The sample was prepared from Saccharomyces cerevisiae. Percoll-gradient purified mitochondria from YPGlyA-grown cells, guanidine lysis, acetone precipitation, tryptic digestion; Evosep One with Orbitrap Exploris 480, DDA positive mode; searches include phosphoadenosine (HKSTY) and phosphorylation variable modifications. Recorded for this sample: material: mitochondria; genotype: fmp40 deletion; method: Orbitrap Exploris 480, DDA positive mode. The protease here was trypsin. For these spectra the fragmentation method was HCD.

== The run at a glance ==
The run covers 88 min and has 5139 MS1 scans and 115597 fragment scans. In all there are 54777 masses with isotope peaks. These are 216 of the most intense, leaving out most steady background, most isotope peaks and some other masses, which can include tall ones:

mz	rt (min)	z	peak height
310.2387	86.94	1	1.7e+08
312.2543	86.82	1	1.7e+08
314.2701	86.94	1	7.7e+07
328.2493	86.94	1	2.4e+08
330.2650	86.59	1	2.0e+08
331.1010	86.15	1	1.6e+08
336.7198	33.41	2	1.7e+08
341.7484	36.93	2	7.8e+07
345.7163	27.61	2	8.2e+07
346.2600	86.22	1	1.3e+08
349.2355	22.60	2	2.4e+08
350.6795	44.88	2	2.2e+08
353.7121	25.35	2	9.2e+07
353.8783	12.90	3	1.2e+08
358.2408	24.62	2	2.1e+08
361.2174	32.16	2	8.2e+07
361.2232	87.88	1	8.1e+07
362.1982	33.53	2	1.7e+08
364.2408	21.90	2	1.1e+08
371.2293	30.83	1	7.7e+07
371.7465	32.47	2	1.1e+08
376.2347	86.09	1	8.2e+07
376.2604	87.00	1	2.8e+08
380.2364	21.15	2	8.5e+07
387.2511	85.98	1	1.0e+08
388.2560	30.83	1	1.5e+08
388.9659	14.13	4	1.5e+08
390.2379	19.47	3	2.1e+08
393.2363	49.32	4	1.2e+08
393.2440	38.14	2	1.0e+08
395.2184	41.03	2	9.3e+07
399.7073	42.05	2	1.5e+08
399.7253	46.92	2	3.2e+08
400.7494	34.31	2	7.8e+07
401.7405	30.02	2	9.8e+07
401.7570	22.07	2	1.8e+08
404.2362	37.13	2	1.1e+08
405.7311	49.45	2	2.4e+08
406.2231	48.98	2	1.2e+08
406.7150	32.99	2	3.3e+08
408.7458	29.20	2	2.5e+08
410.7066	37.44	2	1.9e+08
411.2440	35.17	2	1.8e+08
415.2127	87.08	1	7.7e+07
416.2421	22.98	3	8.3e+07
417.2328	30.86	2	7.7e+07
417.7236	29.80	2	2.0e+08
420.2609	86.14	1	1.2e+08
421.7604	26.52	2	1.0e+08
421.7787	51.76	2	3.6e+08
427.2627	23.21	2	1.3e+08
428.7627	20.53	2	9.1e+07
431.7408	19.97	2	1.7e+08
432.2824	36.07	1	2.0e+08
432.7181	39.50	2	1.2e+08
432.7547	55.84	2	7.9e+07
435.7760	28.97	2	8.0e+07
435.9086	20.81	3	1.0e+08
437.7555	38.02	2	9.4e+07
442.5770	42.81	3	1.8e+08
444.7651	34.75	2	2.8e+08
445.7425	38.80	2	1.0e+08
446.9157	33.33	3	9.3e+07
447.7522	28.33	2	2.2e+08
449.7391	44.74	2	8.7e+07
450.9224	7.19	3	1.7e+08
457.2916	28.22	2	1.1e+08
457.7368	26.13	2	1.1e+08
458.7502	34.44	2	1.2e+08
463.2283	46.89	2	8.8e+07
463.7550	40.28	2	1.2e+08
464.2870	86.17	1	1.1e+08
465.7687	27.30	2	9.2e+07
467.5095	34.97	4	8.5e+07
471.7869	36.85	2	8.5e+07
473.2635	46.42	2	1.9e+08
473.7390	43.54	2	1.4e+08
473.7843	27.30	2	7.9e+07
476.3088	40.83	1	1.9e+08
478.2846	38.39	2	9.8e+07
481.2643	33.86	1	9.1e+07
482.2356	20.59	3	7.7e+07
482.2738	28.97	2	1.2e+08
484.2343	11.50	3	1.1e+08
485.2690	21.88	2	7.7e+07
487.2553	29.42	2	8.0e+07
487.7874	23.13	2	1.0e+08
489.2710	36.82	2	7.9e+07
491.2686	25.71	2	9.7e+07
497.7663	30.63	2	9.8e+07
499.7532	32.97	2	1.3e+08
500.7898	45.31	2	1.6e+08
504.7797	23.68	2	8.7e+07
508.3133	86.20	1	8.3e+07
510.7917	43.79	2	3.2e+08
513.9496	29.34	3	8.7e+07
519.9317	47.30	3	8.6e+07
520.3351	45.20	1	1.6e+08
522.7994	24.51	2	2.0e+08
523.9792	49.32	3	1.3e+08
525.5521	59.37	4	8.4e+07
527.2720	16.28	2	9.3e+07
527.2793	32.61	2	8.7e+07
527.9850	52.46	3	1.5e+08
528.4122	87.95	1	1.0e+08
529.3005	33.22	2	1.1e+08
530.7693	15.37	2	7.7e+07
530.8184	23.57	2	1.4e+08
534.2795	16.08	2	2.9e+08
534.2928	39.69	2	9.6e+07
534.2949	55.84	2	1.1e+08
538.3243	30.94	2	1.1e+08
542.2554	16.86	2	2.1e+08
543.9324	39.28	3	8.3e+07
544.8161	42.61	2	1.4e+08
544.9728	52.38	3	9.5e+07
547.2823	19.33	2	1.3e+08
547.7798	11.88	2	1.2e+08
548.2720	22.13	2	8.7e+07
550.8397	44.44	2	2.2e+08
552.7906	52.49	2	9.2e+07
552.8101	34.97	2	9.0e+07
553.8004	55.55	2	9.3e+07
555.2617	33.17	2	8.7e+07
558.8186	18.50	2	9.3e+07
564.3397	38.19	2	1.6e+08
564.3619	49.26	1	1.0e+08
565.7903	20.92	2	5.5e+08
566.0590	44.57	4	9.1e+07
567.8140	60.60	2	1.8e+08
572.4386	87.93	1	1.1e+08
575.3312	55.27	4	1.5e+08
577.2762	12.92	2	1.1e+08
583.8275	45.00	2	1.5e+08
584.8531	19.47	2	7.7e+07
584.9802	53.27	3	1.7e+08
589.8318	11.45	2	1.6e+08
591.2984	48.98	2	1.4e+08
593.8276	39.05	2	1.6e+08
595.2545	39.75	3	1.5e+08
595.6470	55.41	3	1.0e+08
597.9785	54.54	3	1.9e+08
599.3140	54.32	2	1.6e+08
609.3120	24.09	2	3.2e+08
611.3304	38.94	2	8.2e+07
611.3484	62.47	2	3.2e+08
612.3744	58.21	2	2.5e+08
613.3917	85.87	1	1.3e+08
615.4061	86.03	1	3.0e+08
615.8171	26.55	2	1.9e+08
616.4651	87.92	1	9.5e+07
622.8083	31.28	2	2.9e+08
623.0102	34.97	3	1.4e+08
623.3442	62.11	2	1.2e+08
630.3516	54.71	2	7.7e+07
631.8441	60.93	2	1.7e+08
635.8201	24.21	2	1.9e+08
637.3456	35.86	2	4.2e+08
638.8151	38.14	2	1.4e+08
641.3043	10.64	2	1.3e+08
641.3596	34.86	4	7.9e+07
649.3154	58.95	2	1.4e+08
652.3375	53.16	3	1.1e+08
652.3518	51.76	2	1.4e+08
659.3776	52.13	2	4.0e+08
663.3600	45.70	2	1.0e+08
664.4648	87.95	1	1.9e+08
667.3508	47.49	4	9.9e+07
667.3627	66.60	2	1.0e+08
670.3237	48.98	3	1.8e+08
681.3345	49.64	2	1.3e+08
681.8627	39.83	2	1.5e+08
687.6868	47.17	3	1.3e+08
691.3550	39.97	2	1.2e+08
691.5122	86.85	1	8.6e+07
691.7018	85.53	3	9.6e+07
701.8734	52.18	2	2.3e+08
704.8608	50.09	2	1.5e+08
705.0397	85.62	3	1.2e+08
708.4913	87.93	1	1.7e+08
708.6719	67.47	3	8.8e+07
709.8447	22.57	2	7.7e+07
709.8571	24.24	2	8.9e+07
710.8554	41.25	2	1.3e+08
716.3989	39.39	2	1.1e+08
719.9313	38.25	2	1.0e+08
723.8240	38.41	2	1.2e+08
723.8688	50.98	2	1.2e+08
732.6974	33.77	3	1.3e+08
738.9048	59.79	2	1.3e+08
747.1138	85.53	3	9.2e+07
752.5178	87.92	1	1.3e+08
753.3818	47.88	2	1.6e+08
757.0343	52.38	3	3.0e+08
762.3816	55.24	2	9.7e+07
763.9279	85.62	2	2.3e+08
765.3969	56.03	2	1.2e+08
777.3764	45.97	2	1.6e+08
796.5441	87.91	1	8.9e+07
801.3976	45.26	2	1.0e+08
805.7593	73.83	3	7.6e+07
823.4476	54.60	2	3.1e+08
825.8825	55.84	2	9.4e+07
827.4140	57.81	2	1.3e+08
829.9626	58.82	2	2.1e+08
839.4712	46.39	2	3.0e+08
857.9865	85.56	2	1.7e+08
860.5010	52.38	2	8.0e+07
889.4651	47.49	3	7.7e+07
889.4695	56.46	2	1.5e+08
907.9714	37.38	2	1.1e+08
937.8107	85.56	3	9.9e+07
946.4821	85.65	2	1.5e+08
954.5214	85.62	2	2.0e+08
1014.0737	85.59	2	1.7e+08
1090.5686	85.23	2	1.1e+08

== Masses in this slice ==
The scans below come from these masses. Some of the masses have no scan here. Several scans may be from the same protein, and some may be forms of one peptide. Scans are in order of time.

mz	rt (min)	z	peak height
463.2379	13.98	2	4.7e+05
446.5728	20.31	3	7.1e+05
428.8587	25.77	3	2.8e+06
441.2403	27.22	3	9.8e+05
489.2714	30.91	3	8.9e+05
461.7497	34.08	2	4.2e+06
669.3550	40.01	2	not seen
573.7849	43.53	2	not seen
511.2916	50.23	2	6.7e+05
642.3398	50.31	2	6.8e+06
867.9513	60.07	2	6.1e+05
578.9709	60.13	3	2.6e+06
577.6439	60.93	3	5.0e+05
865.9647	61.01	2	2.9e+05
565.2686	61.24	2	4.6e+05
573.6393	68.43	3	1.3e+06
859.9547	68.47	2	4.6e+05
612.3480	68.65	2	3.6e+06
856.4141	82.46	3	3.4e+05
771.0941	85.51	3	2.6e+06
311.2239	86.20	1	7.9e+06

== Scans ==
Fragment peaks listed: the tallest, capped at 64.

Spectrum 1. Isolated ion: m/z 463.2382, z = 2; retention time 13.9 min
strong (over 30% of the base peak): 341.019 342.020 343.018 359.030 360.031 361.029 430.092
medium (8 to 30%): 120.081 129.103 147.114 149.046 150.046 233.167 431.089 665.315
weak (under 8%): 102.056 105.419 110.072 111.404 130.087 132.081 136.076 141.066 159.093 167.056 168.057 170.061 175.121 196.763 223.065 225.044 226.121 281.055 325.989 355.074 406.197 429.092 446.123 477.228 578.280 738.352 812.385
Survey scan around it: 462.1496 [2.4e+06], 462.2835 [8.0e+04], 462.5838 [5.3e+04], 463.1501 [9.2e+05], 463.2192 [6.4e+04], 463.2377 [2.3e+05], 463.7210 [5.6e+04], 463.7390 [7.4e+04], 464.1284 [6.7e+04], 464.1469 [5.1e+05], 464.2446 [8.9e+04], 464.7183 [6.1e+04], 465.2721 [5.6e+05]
Peptide call: LFSTASGDK (prob. 0.90)
Source protein: Mitochondrial ATPase complex subunit ATP10 (ATP10, P18496)
Ion assignments: 665.315 y(7), 120.081 Imm-F, 129.103 y(1)-18, 233.167 a(2), 147.114 y(1), 812.385 y(8), 130.087 y(1)-17, 406.197 y(4), 578.280 y(6)

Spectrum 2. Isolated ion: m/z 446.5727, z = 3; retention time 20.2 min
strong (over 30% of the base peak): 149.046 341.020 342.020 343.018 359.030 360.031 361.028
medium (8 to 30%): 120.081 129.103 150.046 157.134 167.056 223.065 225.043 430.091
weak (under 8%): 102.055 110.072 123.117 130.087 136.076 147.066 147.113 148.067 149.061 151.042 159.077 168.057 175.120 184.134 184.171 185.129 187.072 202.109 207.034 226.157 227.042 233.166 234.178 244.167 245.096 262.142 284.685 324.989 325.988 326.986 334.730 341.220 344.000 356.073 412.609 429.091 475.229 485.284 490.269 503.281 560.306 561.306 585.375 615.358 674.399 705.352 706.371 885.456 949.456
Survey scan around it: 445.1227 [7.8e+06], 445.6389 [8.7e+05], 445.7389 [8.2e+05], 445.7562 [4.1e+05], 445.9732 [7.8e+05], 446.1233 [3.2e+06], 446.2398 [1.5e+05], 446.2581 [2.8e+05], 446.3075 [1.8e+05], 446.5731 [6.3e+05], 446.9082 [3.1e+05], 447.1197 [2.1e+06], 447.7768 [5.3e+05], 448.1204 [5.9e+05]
Peptide call: FLKPM[Oxidation]MATASPK (prob. 0.60); FLKPMM[Oxidation]ATASPK (prob. 0.25)
The site of the modification is ambiguous.
Source protein: Mitochondrial ATPase complex subunit ATP10 (ATP10, P18496)
Ion assignments under the best match: 120.081 Imm-F, 129.103 y(1)-18, 147.113 y(1), 244.167 y(2), 475.229 y(9)^2+, 705.352 y(7), 233.166 a(2), 130.087 y(1)-17, 226.157 y(2)-18, 949.456 y(9), 885.456 y(9)-64, 503.281 y(5)

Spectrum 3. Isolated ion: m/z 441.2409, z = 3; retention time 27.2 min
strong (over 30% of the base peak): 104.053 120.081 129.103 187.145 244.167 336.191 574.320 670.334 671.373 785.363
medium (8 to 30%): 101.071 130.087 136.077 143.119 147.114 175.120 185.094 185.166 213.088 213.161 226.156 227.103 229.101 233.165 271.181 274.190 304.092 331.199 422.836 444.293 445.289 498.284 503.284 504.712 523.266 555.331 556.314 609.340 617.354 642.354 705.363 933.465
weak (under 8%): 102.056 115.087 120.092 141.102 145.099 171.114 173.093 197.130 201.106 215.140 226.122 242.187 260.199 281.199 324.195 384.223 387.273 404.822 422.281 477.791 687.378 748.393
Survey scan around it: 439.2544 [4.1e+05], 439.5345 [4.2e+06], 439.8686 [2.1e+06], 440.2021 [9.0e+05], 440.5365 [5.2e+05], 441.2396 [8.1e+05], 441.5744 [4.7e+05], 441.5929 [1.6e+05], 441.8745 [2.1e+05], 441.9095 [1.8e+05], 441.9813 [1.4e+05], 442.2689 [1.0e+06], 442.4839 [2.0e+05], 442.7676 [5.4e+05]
Peptide call: FLKPMMATASPK (prob. 0.99)
Source protein: Mitochondrial ATPase complex subunit ATP10 (ATP10, P18496)
Ion assignments: 120.081 Imm-F, 129.103 y(1)-18, 244.167 y(2), 574.320 y(6), 104.053 Imm-M, 147.114 y(1), 233.165 a(2), 503.284 y(5), 130.087 y(1)-17, 331.199 y(3), 617.354 b(5), 933.465 y(9), 556.314 y(6)-18, 226.156 y(2)-18, 705.363 y(7), 748.393 b(6), 384.223 y(4)-18

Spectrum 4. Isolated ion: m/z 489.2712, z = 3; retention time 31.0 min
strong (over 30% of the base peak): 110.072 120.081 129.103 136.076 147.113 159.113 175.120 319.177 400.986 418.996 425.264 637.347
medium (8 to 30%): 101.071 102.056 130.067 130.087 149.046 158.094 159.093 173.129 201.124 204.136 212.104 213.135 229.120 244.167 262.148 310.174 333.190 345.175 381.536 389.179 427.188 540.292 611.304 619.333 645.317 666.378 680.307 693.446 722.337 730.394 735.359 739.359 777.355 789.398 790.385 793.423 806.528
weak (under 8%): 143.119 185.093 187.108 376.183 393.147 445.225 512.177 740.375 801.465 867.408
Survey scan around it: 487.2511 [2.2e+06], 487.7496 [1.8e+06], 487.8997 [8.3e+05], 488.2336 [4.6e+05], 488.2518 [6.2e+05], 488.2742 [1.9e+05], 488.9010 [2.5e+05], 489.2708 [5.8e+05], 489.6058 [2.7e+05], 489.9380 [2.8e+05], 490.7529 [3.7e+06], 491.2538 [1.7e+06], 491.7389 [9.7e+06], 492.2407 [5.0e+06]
Peptide call: KGIWSTGVPDHIR (prob. 0.99)
Source protein: Mitochondrial COX1 translation regulator PET309 (PET309, P32522)
Ion assignments: 637.347 y(5), 319.177 y(5)^2+, 175.120 y(1), 110.072 Imm-H, 425.264 y(3), 730.394 b(7), 540.292 y(4), 159.093 Imm-W, 158.094 y(1)-17, 213.135 y(3)^2+, 619.333 y(5)-18, 310.174 y(5)-18^2+

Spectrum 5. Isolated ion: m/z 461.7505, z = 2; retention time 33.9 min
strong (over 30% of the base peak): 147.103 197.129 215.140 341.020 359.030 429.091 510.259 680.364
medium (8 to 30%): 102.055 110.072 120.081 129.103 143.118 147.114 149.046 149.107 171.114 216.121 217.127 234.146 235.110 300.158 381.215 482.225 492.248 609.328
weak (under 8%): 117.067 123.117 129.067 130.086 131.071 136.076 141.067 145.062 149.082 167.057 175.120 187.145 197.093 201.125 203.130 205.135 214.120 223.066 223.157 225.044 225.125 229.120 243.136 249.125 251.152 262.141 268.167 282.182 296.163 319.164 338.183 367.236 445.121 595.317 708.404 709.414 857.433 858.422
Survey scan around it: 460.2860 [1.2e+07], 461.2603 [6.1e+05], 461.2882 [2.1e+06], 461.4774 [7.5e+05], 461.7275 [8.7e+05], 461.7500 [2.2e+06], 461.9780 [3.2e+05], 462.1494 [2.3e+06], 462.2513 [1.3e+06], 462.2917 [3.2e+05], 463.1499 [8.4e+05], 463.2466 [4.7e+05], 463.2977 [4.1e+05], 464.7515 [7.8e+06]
Peptide call: ELAVEFSK (prob. 0.99)
Source protein: Mitochondrial ATPase complex subunit ATP10 (ATP10, P18496)
Ion assignments: 215.140 a(2), 680.364 y(6), 510.259 y(4), 234.146 y(2), 120.081 Imm-F, 609.328 y(5), 381.215 y(3), 129.103 y(1)-18, 492.248 y(4)-18, 147.114 y(1), 102.055 a(1), 300.158 AVE internal, 225.125 b(2)-18, 130.086 y(1)-17, 243.136 b(2), 296.163 b(3)-18

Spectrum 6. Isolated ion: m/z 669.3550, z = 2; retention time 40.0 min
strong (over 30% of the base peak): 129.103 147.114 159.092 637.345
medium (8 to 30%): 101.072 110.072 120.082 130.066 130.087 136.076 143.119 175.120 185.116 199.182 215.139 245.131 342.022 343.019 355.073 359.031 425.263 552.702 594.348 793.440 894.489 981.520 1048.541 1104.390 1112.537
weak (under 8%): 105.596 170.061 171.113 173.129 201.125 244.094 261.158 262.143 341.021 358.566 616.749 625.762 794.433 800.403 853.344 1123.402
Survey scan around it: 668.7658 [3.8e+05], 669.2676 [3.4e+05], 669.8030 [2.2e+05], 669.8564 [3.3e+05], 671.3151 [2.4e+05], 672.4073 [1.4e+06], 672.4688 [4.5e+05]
Relative to scan 4, this peptide measures about 128.10 Da lighter. The peaks in common include that scan's y(1), y(3) and y(5).
Peptide call: GIWSTGVPDHIR (prob. 0.99)
Source protein: Mitochondrial COX1 translation regulator PET309 (PET309, P32522)
Ion assignments: 159.092 Imm-W, 637.345 y(5), 981.520 y(9), 110.072 Imm-H, 793.440 y(7), 425.263 y(3), 894.489 y(8), 175.120 y(1), 143.119 a(2), 171.113 b(2)

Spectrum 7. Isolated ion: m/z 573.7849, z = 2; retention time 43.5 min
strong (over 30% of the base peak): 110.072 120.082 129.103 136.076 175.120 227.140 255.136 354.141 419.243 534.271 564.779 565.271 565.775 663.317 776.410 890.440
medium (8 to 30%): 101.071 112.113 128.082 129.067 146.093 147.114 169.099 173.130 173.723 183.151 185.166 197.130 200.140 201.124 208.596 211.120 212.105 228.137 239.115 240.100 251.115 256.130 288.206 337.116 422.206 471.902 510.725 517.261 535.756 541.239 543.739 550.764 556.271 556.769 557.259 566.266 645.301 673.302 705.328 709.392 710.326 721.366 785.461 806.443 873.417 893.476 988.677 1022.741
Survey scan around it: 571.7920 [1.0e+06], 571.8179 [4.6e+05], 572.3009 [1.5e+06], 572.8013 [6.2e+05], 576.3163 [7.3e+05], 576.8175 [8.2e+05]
Peptide call: QQNIEDMLR (prob. 0.99)
Source protein: Mitochondrial ATPase complex subunit ATP10 (ATP10, P18496)
Ion assignments: 663.317 y(5), 890.440 y(7), 175.120 y(1), 564.779 prec-18^2+, 534.271 y(4), 419.243 y(3), 354.141 b(3)-17, 565.271 prec-17^2+, 776.410 y(6), 240.100 b(2)-17, 101.071 a(1), 239.115 b(2)-18, 873.417 y(7)-17, 288.206 y(2), 645.301 y(5)-18

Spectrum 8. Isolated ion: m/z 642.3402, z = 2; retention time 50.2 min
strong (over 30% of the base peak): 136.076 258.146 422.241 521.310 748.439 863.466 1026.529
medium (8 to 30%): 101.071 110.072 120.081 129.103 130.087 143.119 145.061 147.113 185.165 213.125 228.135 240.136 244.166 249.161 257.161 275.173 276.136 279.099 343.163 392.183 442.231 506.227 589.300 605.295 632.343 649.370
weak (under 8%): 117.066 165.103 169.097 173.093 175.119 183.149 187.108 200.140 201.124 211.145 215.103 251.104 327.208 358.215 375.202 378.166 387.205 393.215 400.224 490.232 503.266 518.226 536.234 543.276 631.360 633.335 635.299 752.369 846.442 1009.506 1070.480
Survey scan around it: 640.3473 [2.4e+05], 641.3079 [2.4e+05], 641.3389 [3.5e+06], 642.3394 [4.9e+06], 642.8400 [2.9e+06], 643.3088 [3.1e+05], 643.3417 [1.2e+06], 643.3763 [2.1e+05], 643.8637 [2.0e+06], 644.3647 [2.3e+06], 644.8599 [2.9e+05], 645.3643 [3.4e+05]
Peptide call: SGLYDVQVFQK (prob. 0.99)
Source protein: Mitochondrial ATPase complex subunit ATP10 (ATP10, P18496)
Ion assignments: 136.076 Imm-Y, 863.466 y(7), 258.146 b(3), 1026.529 y(8), 422.241 y(3), 748.439 y(6), 521.310 y(4), 343.163 DVQ internal, 649.370 y(5), 147.113 y(1), 442.231 DVQV internal, 228.135 VQ internal, 275.173 y(2), 129.103 y(1)-18, 632.343 y(5)-17, 120.081 Imm-F, 276.136 FQ internal, 145.061 b(2), 506.227 YDVQ internal, 279.099 YD internal, 130.087 y(1)-17, 257.161 y(2)-18, 101.071 Imm-Q, 240.136 b(3)-18, 392.183 LYD internal, 375.202 QVF internal, 378.166 YDV internal, 536.234 b(5), 117.066 a(2), 251.104 YD-28 internal, 846.442 y(7)-17, 215.103 DV internal, 1009.506 b(9), 518.226 b(5)-18, 503.266 QVFQ internal, 200.140 VQ-28 internal, 633.335 prec-18^2+, 187.108 DV-28 internal

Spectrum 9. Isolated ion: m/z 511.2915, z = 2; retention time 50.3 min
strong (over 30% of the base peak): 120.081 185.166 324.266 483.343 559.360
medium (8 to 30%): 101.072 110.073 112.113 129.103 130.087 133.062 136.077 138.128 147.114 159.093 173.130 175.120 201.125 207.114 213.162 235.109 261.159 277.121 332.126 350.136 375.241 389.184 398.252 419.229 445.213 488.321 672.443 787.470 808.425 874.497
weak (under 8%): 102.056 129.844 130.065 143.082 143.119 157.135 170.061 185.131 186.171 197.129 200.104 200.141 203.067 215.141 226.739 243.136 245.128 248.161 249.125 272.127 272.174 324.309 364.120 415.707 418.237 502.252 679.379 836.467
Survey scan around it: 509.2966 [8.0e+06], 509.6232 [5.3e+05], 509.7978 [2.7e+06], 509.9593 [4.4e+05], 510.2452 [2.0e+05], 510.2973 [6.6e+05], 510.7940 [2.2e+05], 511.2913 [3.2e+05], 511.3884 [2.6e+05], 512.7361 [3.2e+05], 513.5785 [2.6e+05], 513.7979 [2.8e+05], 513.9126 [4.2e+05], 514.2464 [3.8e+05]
Peptide call: FSDIAILSR (prob. 0.99)
Source protein: ATP-dependent DNA helicase HMI1, mitochondrial (HMI1, Q12039)
Ion assignments: 120.081 Imm-F, 559.360 y(5), 787.470 y(7), 874.497 y(8), 672.443 y(6), 207.114 a(2), 175.120 y(1), 488.321 y(4), 350.136 b(3), 445.213 b(4)-18, 332.126 b(3)-18, 375.241 y(3), 235.109 b(2), 245.128 y(2)-17

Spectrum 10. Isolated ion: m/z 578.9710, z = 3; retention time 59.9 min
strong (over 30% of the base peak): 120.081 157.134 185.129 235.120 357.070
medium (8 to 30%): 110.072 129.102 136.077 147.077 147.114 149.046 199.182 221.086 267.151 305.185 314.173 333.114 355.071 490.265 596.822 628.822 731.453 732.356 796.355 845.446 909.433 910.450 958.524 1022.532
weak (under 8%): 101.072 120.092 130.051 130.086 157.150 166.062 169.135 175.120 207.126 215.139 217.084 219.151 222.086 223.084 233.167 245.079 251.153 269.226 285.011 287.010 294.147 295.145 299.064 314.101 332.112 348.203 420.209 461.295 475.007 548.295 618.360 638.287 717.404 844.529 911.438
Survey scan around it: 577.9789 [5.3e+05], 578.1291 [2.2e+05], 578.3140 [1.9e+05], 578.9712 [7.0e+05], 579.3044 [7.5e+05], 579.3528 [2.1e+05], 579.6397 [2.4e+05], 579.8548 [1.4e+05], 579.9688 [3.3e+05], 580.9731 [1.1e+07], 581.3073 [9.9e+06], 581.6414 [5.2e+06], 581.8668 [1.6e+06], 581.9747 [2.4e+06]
Peptide call: ALFFPHLIGTAM[Oxidation]DGTK (prob. 0.99)
Source protein: Mitochondrial ATPase complex subunit ATP10 (ATP10, P18496)
Ion assignments: 157.134 a(2), 120.081 Imm-F, 235.120 PH internal, 185.129 b(2), 796.355 y(8), 129.102 y(1)-18, 110.072 Imm-H, 1022.532 y(10), 909.433 y(9), 628.822 y(12)^2+, 147.114 y(1), 732.356 y(8)-64, 267.151 FF-28 internal, 305.185 y(3), 596.822 y(12)-64^2+, 845.446 y(9)-64, 958.524 y(10)-64, 130.086 y(1)-17, 207.126 PH-28 internal, 348.203 PHL internal, 251.153 HL internal, 638.287 y(6), 295.145 FF internal, 420.209 y(4)

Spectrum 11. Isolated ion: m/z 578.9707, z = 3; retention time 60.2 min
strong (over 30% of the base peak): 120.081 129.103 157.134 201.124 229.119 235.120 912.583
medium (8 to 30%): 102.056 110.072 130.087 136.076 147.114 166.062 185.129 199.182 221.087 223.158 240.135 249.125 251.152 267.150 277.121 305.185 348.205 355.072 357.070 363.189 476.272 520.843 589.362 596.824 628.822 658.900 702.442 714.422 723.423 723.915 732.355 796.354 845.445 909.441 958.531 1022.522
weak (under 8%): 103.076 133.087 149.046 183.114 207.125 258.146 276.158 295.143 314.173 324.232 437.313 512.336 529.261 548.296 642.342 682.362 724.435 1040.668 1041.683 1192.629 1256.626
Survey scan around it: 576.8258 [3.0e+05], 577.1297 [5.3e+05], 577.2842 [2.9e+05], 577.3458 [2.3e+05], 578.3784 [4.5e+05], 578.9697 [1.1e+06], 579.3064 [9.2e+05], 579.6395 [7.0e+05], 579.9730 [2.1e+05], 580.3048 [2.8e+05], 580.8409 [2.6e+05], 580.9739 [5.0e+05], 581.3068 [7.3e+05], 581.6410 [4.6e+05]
Same precursor as scan 10 and at about the same time. Shared peaks include scan 10's b(2), y(1), y(3), y(8), y(9), y(10) and y(12)^2+.
Peptide call: ALFFPHLIGTAM[Oxidation]DGTK (prob. 0.90)
Source protein: Mitochondrial ATPase complex subunit ATP10 (ATP10, P18496)
Ion assignments: 157.134 a(2), 120.081 Imm-F, 129.103 y(1)-18, 185.129 b(2), 628.822 y(12)^2+, 796.354 y(8), 909.441 y(9), 845.445 y(9)-64, 147.114 y(1), 1022.522 y(10), 110.072 Imm-H, 958.531 y(10)-64, 732.355 y(8)-64, 130.087 y(1)-17, 348.205 PHL internal, 596.824 y(12)-64^2+, 305.185 y(3), 1256.626 y(12), 529.261 FFPH internal

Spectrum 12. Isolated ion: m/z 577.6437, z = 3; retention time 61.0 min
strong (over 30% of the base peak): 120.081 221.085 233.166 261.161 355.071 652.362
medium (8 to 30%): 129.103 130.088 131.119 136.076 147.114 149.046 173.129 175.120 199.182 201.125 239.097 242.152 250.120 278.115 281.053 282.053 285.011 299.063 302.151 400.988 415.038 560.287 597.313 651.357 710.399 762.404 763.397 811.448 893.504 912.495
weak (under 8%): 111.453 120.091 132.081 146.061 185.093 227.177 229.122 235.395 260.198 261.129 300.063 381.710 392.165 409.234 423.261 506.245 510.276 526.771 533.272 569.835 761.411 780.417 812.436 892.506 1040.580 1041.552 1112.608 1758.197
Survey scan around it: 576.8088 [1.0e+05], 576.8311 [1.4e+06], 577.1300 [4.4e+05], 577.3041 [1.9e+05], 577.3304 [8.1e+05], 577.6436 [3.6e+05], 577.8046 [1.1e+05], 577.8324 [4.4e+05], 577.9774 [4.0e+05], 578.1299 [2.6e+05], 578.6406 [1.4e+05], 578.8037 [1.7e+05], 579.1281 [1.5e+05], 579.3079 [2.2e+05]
Peptide call: NYDILSLTTISTPHR (prob. 0.99)
Source protein: Triacylglycerol lipase 2 (TGL2, P54857)
Ion assignments: 597.313 y(5), 136.076 Imm-Y, 250.120 a(2), 175.120 y(1), 811.448 y(7), 912.495 y(8), 278.115 b(2), 710.399 y(6), 409.234 y(3), 510.276 y(4), 1112.608 y(10)

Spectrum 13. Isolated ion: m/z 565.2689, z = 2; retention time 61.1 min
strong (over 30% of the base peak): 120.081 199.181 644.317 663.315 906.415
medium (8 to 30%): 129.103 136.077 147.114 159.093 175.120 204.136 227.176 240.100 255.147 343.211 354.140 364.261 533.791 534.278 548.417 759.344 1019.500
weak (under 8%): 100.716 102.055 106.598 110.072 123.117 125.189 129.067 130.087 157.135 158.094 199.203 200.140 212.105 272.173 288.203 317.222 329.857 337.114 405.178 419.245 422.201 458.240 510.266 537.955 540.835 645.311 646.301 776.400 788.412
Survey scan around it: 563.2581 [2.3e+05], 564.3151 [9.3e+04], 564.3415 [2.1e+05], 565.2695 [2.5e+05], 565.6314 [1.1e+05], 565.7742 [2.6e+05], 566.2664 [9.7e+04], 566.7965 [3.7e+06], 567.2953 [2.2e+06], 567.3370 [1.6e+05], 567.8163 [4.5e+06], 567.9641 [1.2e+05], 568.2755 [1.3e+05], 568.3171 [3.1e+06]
Relative to scan 7, this peptide measures about 17.03 Da lighter. Recurring here: scan 7's y(1), y(2), y(3), y(5) and y(6).
Peptide call: [Gln->pyro-Glu]-QQNIEDMLR (prob. 0.90)
Source protein: Mitochondrial ATPase complex subunit ATP10 (ATP10, P18496)
Ion assignments: 663.315 y(5), 175.120 y(1), 354.140 b(3), 240.100 b(2), 337.114 b(3)-17, 212.105 a(2), 419.245 y(3), 288.203 y(2), 102.055 Imm-E, 158.094 y(1)-17, 776.400 y(6)

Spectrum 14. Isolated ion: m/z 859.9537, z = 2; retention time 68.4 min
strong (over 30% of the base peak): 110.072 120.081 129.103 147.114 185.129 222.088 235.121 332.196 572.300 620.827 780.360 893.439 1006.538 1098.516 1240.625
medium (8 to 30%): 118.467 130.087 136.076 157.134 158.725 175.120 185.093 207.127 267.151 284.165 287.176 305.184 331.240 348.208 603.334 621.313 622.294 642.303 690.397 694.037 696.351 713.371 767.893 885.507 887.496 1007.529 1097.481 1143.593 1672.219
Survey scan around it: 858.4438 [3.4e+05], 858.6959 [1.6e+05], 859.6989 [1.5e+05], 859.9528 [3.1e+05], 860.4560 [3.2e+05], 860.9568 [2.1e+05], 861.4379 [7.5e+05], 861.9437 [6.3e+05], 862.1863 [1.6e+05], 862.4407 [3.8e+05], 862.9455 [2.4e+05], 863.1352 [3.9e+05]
Against scan 11, the neutral mass is about 16.00 Da lighter. Shared peaks include that scan's b(2), y(1) and y(3). Moved by the same mass, divided by the ion's charge: that scan's y(8) to 780.360, y(9) to 893.439, y(10) to 1006.538, y(12) to 1240.625, y(12)^2+ to 620.827.
Peptide call: ALFFPHLIGTAMDGTK (prob. 0.99)
Source protein: Mitochondrial ATPase complex subunit ATP10 (ATP10, P18496)
Ion assignments: 120.081 Imm-F, 1240.625 y(12), 893.439 y(9), 332.196 b(3), 185.129 b(2), 572.300 y(11)^2+, 780.360 y(8), 129.103 y(1)-18, 235.121 PH internal, 1006.538 y(10), 620.827 y(12)^2+, 147.114 y(1), 110.072 Imm-H, 305.184 y(3), 1143.593 y(11), 130.087 y(1)-17, 348.208 PHL internal, 287.176 y(3)-18, 713.371 b(6), 622.294 y(6), 157.134 a(2), 767.893 y(14)^2+, 207.127 PH-28 internal

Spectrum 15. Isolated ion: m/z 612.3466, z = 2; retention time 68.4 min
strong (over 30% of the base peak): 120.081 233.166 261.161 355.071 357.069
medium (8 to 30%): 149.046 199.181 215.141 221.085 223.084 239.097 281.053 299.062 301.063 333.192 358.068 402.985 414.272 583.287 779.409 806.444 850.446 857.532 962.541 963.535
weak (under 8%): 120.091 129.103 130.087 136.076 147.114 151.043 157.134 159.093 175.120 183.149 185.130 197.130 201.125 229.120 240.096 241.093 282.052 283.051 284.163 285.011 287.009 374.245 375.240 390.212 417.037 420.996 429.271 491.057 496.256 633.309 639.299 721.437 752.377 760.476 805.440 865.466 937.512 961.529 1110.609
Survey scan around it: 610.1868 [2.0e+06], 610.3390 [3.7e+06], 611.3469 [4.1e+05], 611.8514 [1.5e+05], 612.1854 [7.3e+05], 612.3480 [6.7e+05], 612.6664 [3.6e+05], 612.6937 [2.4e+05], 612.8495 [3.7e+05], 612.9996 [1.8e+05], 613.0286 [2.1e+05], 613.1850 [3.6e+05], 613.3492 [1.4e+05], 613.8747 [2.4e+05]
Peptide call: LFIAPVSYWK (prob. 0.99)
Source protein: Mitochondrial ATPase complex subunit ATP10 (ATP10, P18496)
Ion assignments: 233.166 a(2), 120.081 Imm-F, 261.161 b(2), 779.409 y(6), 963.535 y(8), 850.446 y(7), 333.192 y(2), 583.287 y(4), 129.103 y(1)-18, 147.114 y(1), 390.212 y(6)^2+, 496.256 y(3), 284.163 PVS internal, 1110.609 y(9), 159.093 Imm-W, 136.076 Imm-Y, 374.245 b(3), 130.087 y(1)-17

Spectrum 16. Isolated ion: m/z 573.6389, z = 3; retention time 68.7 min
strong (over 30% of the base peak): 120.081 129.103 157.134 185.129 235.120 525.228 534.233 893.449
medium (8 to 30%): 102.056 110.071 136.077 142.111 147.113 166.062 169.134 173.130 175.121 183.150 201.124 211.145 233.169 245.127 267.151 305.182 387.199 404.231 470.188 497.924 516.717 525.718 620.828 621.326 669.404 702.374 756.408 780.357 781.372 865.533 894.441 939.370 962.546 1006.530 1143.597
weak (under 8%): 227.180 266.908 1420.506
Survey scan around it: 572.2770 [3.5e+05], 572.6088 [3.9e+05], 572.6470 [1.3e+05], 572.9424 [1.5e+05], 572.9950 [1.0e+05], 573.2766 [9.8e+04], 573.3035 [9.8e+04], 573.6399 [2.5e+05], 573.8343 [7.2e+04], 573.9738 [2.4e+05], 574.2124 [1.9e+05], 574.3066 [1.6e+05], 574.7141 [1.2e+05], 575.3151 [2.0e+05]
The same neutral mass as scan 14, at another charge and at about the same time. Shared peaks include that scan's b(2), y(1), y(3), y(8), y(9), y(10), y(11) and y(12)^2+.
Peptide call: ALFFPHLIGTAMDGTK (prob. 0.99)
Source protein: Mitochondrial ATPase complex subunit ATP10 (ATP10, P18496)
Ion assignments: 534.233 y(5)-17, 157.134 a(2), 120.081 Imm-F, 235.120 PH internal, 893.449 y(9), 185.129 b(2), 129.103 y(1)-18, 147.113 y(1), 1006.530 y(10), 305.182 y(3), 621.326 y(12)^2+ M+1, 780.357 y(8), 110.071 Imm-H, 620.828 y(12)^2+, 1143.597 y(11)

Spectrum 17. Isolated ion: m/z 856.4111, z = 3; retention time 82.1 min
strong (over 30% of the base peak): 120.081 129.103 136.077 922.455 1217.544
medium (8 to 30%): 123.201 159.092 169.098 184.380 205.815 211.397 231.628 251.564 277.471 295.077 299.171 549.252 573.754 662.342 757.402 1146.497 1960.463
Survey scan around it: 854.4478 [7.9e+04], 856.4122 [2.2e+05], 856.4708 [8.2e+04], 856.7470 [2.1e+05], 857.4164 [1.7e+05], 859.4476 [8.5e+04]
Peptide call: KSIEEWEEDAIESVPYLASDEK (prob. 0.60)
Source protein: Mitochondrial pyrimidine nucleotide transporter RIM2 (RIM2, P38127), if the peptide is right
Ion assignments: 922.455 y(8), 1217.544 b(10), 136.077 Imm-Y, 129.103 y(1)-18, 159.092 Imm-W, 549.252 y(5), 1146.497 b(9), 662.342 y(6), 573.754 b(9)^2+

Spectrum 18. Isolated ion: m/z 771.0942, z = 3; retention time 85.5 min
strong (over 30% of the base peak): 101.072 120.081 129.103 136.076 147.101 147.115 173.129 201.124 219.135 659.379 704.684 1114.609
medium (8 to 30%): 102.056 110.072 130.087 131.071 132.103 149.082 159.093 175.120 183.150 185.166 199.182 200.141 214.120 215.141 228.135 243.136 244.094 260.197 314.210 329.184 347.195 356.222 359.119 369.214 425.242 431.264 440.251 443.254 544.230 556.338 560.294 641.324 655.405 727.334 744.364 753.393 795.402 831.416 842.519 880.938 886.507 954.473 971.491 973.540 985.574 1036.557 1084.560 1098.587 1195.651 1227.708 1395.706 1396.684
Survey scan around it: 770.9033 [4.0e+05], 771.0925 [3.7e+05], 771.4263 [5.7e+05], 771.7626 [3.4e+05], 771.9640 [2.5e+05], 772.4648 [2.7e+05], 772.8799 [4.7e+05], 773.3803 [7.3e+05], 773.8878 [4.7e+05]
Peptide call: LSLNDSNVQIIEVNLVENAVK (prob. 0.99)
Source protein: Mitochondrial ATPase complex subunit ATP10 (ATP10, P18496)
Ion assignments: 173.129 a(2), 201.124 b(2), 129.103 y(1)-18, 101.072 Imm-Q, 147.115 y(1), 659.379 y(6), 1114.609 y(10), 886.507 y(8), 102.056 Imm-E, 356.222 IIE internal, 971.491 b(9), 744.364 b(7), 130.087 y(1)-17, 314.210 b(3), 727.334 b(7)-17, 1227.708 y(11), 1084.560 b(10), 954.473 b(9)-17, 431.264 y(4), 985.574 y(9)

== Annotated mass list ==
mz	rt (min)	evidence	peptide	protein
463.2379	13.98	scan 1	LFSTASGDK	ATP10
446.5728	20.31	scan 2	FLKPM[Oxidation]MATASPK (site uncertain)	ATP10
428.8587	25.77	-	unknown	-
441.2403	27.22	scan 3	FLKPMMATASPK	ATP10
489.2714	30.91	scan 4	KGIWSTGVPDHIR	PET309
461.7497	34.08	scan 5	ELAVEFSK	ATP10
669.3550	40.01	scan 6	GIWSTGVPDHIR	PET309
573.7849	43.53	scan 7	QQNIEDMLR	ATP10
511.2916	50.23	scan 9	FSDIAILSR	HMI1
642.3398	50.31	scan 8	SGLYDVQVFQK	ATP10
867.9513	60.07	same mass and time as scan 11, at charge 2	ALFFPHLIGTAM[Oxidation]DGTK	ATP10
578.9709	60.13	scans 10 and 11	ALFFPHLIGTAM[Oxidation]DGTK	ATP10
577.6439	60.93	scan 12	NYDILSLTTISTPHR	TGL2
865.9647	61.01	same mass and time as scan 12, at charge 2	NYDILSLTTISTPHR	TGL2
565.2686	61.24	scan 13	[Gln->pyro-Glu]-QQNIEDMLR	ATP10
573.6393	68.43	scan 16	ALFFPHLIGTAMDGTK	ATP10
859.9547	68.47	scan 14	ALFFPHLIGTAMDGTK	ATP10
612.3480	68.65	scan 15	LFIAPVSYWK	ATP10
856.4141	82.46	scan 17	KSIEEWEEDAIESVPYLASDEK (uncertain)	RIM2, if the peptide is right
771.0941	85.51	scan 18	LSLNDSNVQIIEVNLVENAVK	ATP10
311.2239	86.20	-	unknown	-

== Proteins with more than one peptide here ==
- Scans 1, 2, 3, 5, 7, 8, 10, 11, 13, 14, 15, 16 and 18: 8 peptides of Mitochondrial ATPase complex subunit ATP10 (ATP10, P18496). These scans cover residues 22-33, 77-95, 100-109, 113-137, 145-153 and 179-199 of its 279 residues.
- Scans 4 and 6: 2 peptides of Mitochondrial COX1 translation regulator PET309 (PET309, P32522). These scans cover residues 16-28 of its 965 residues.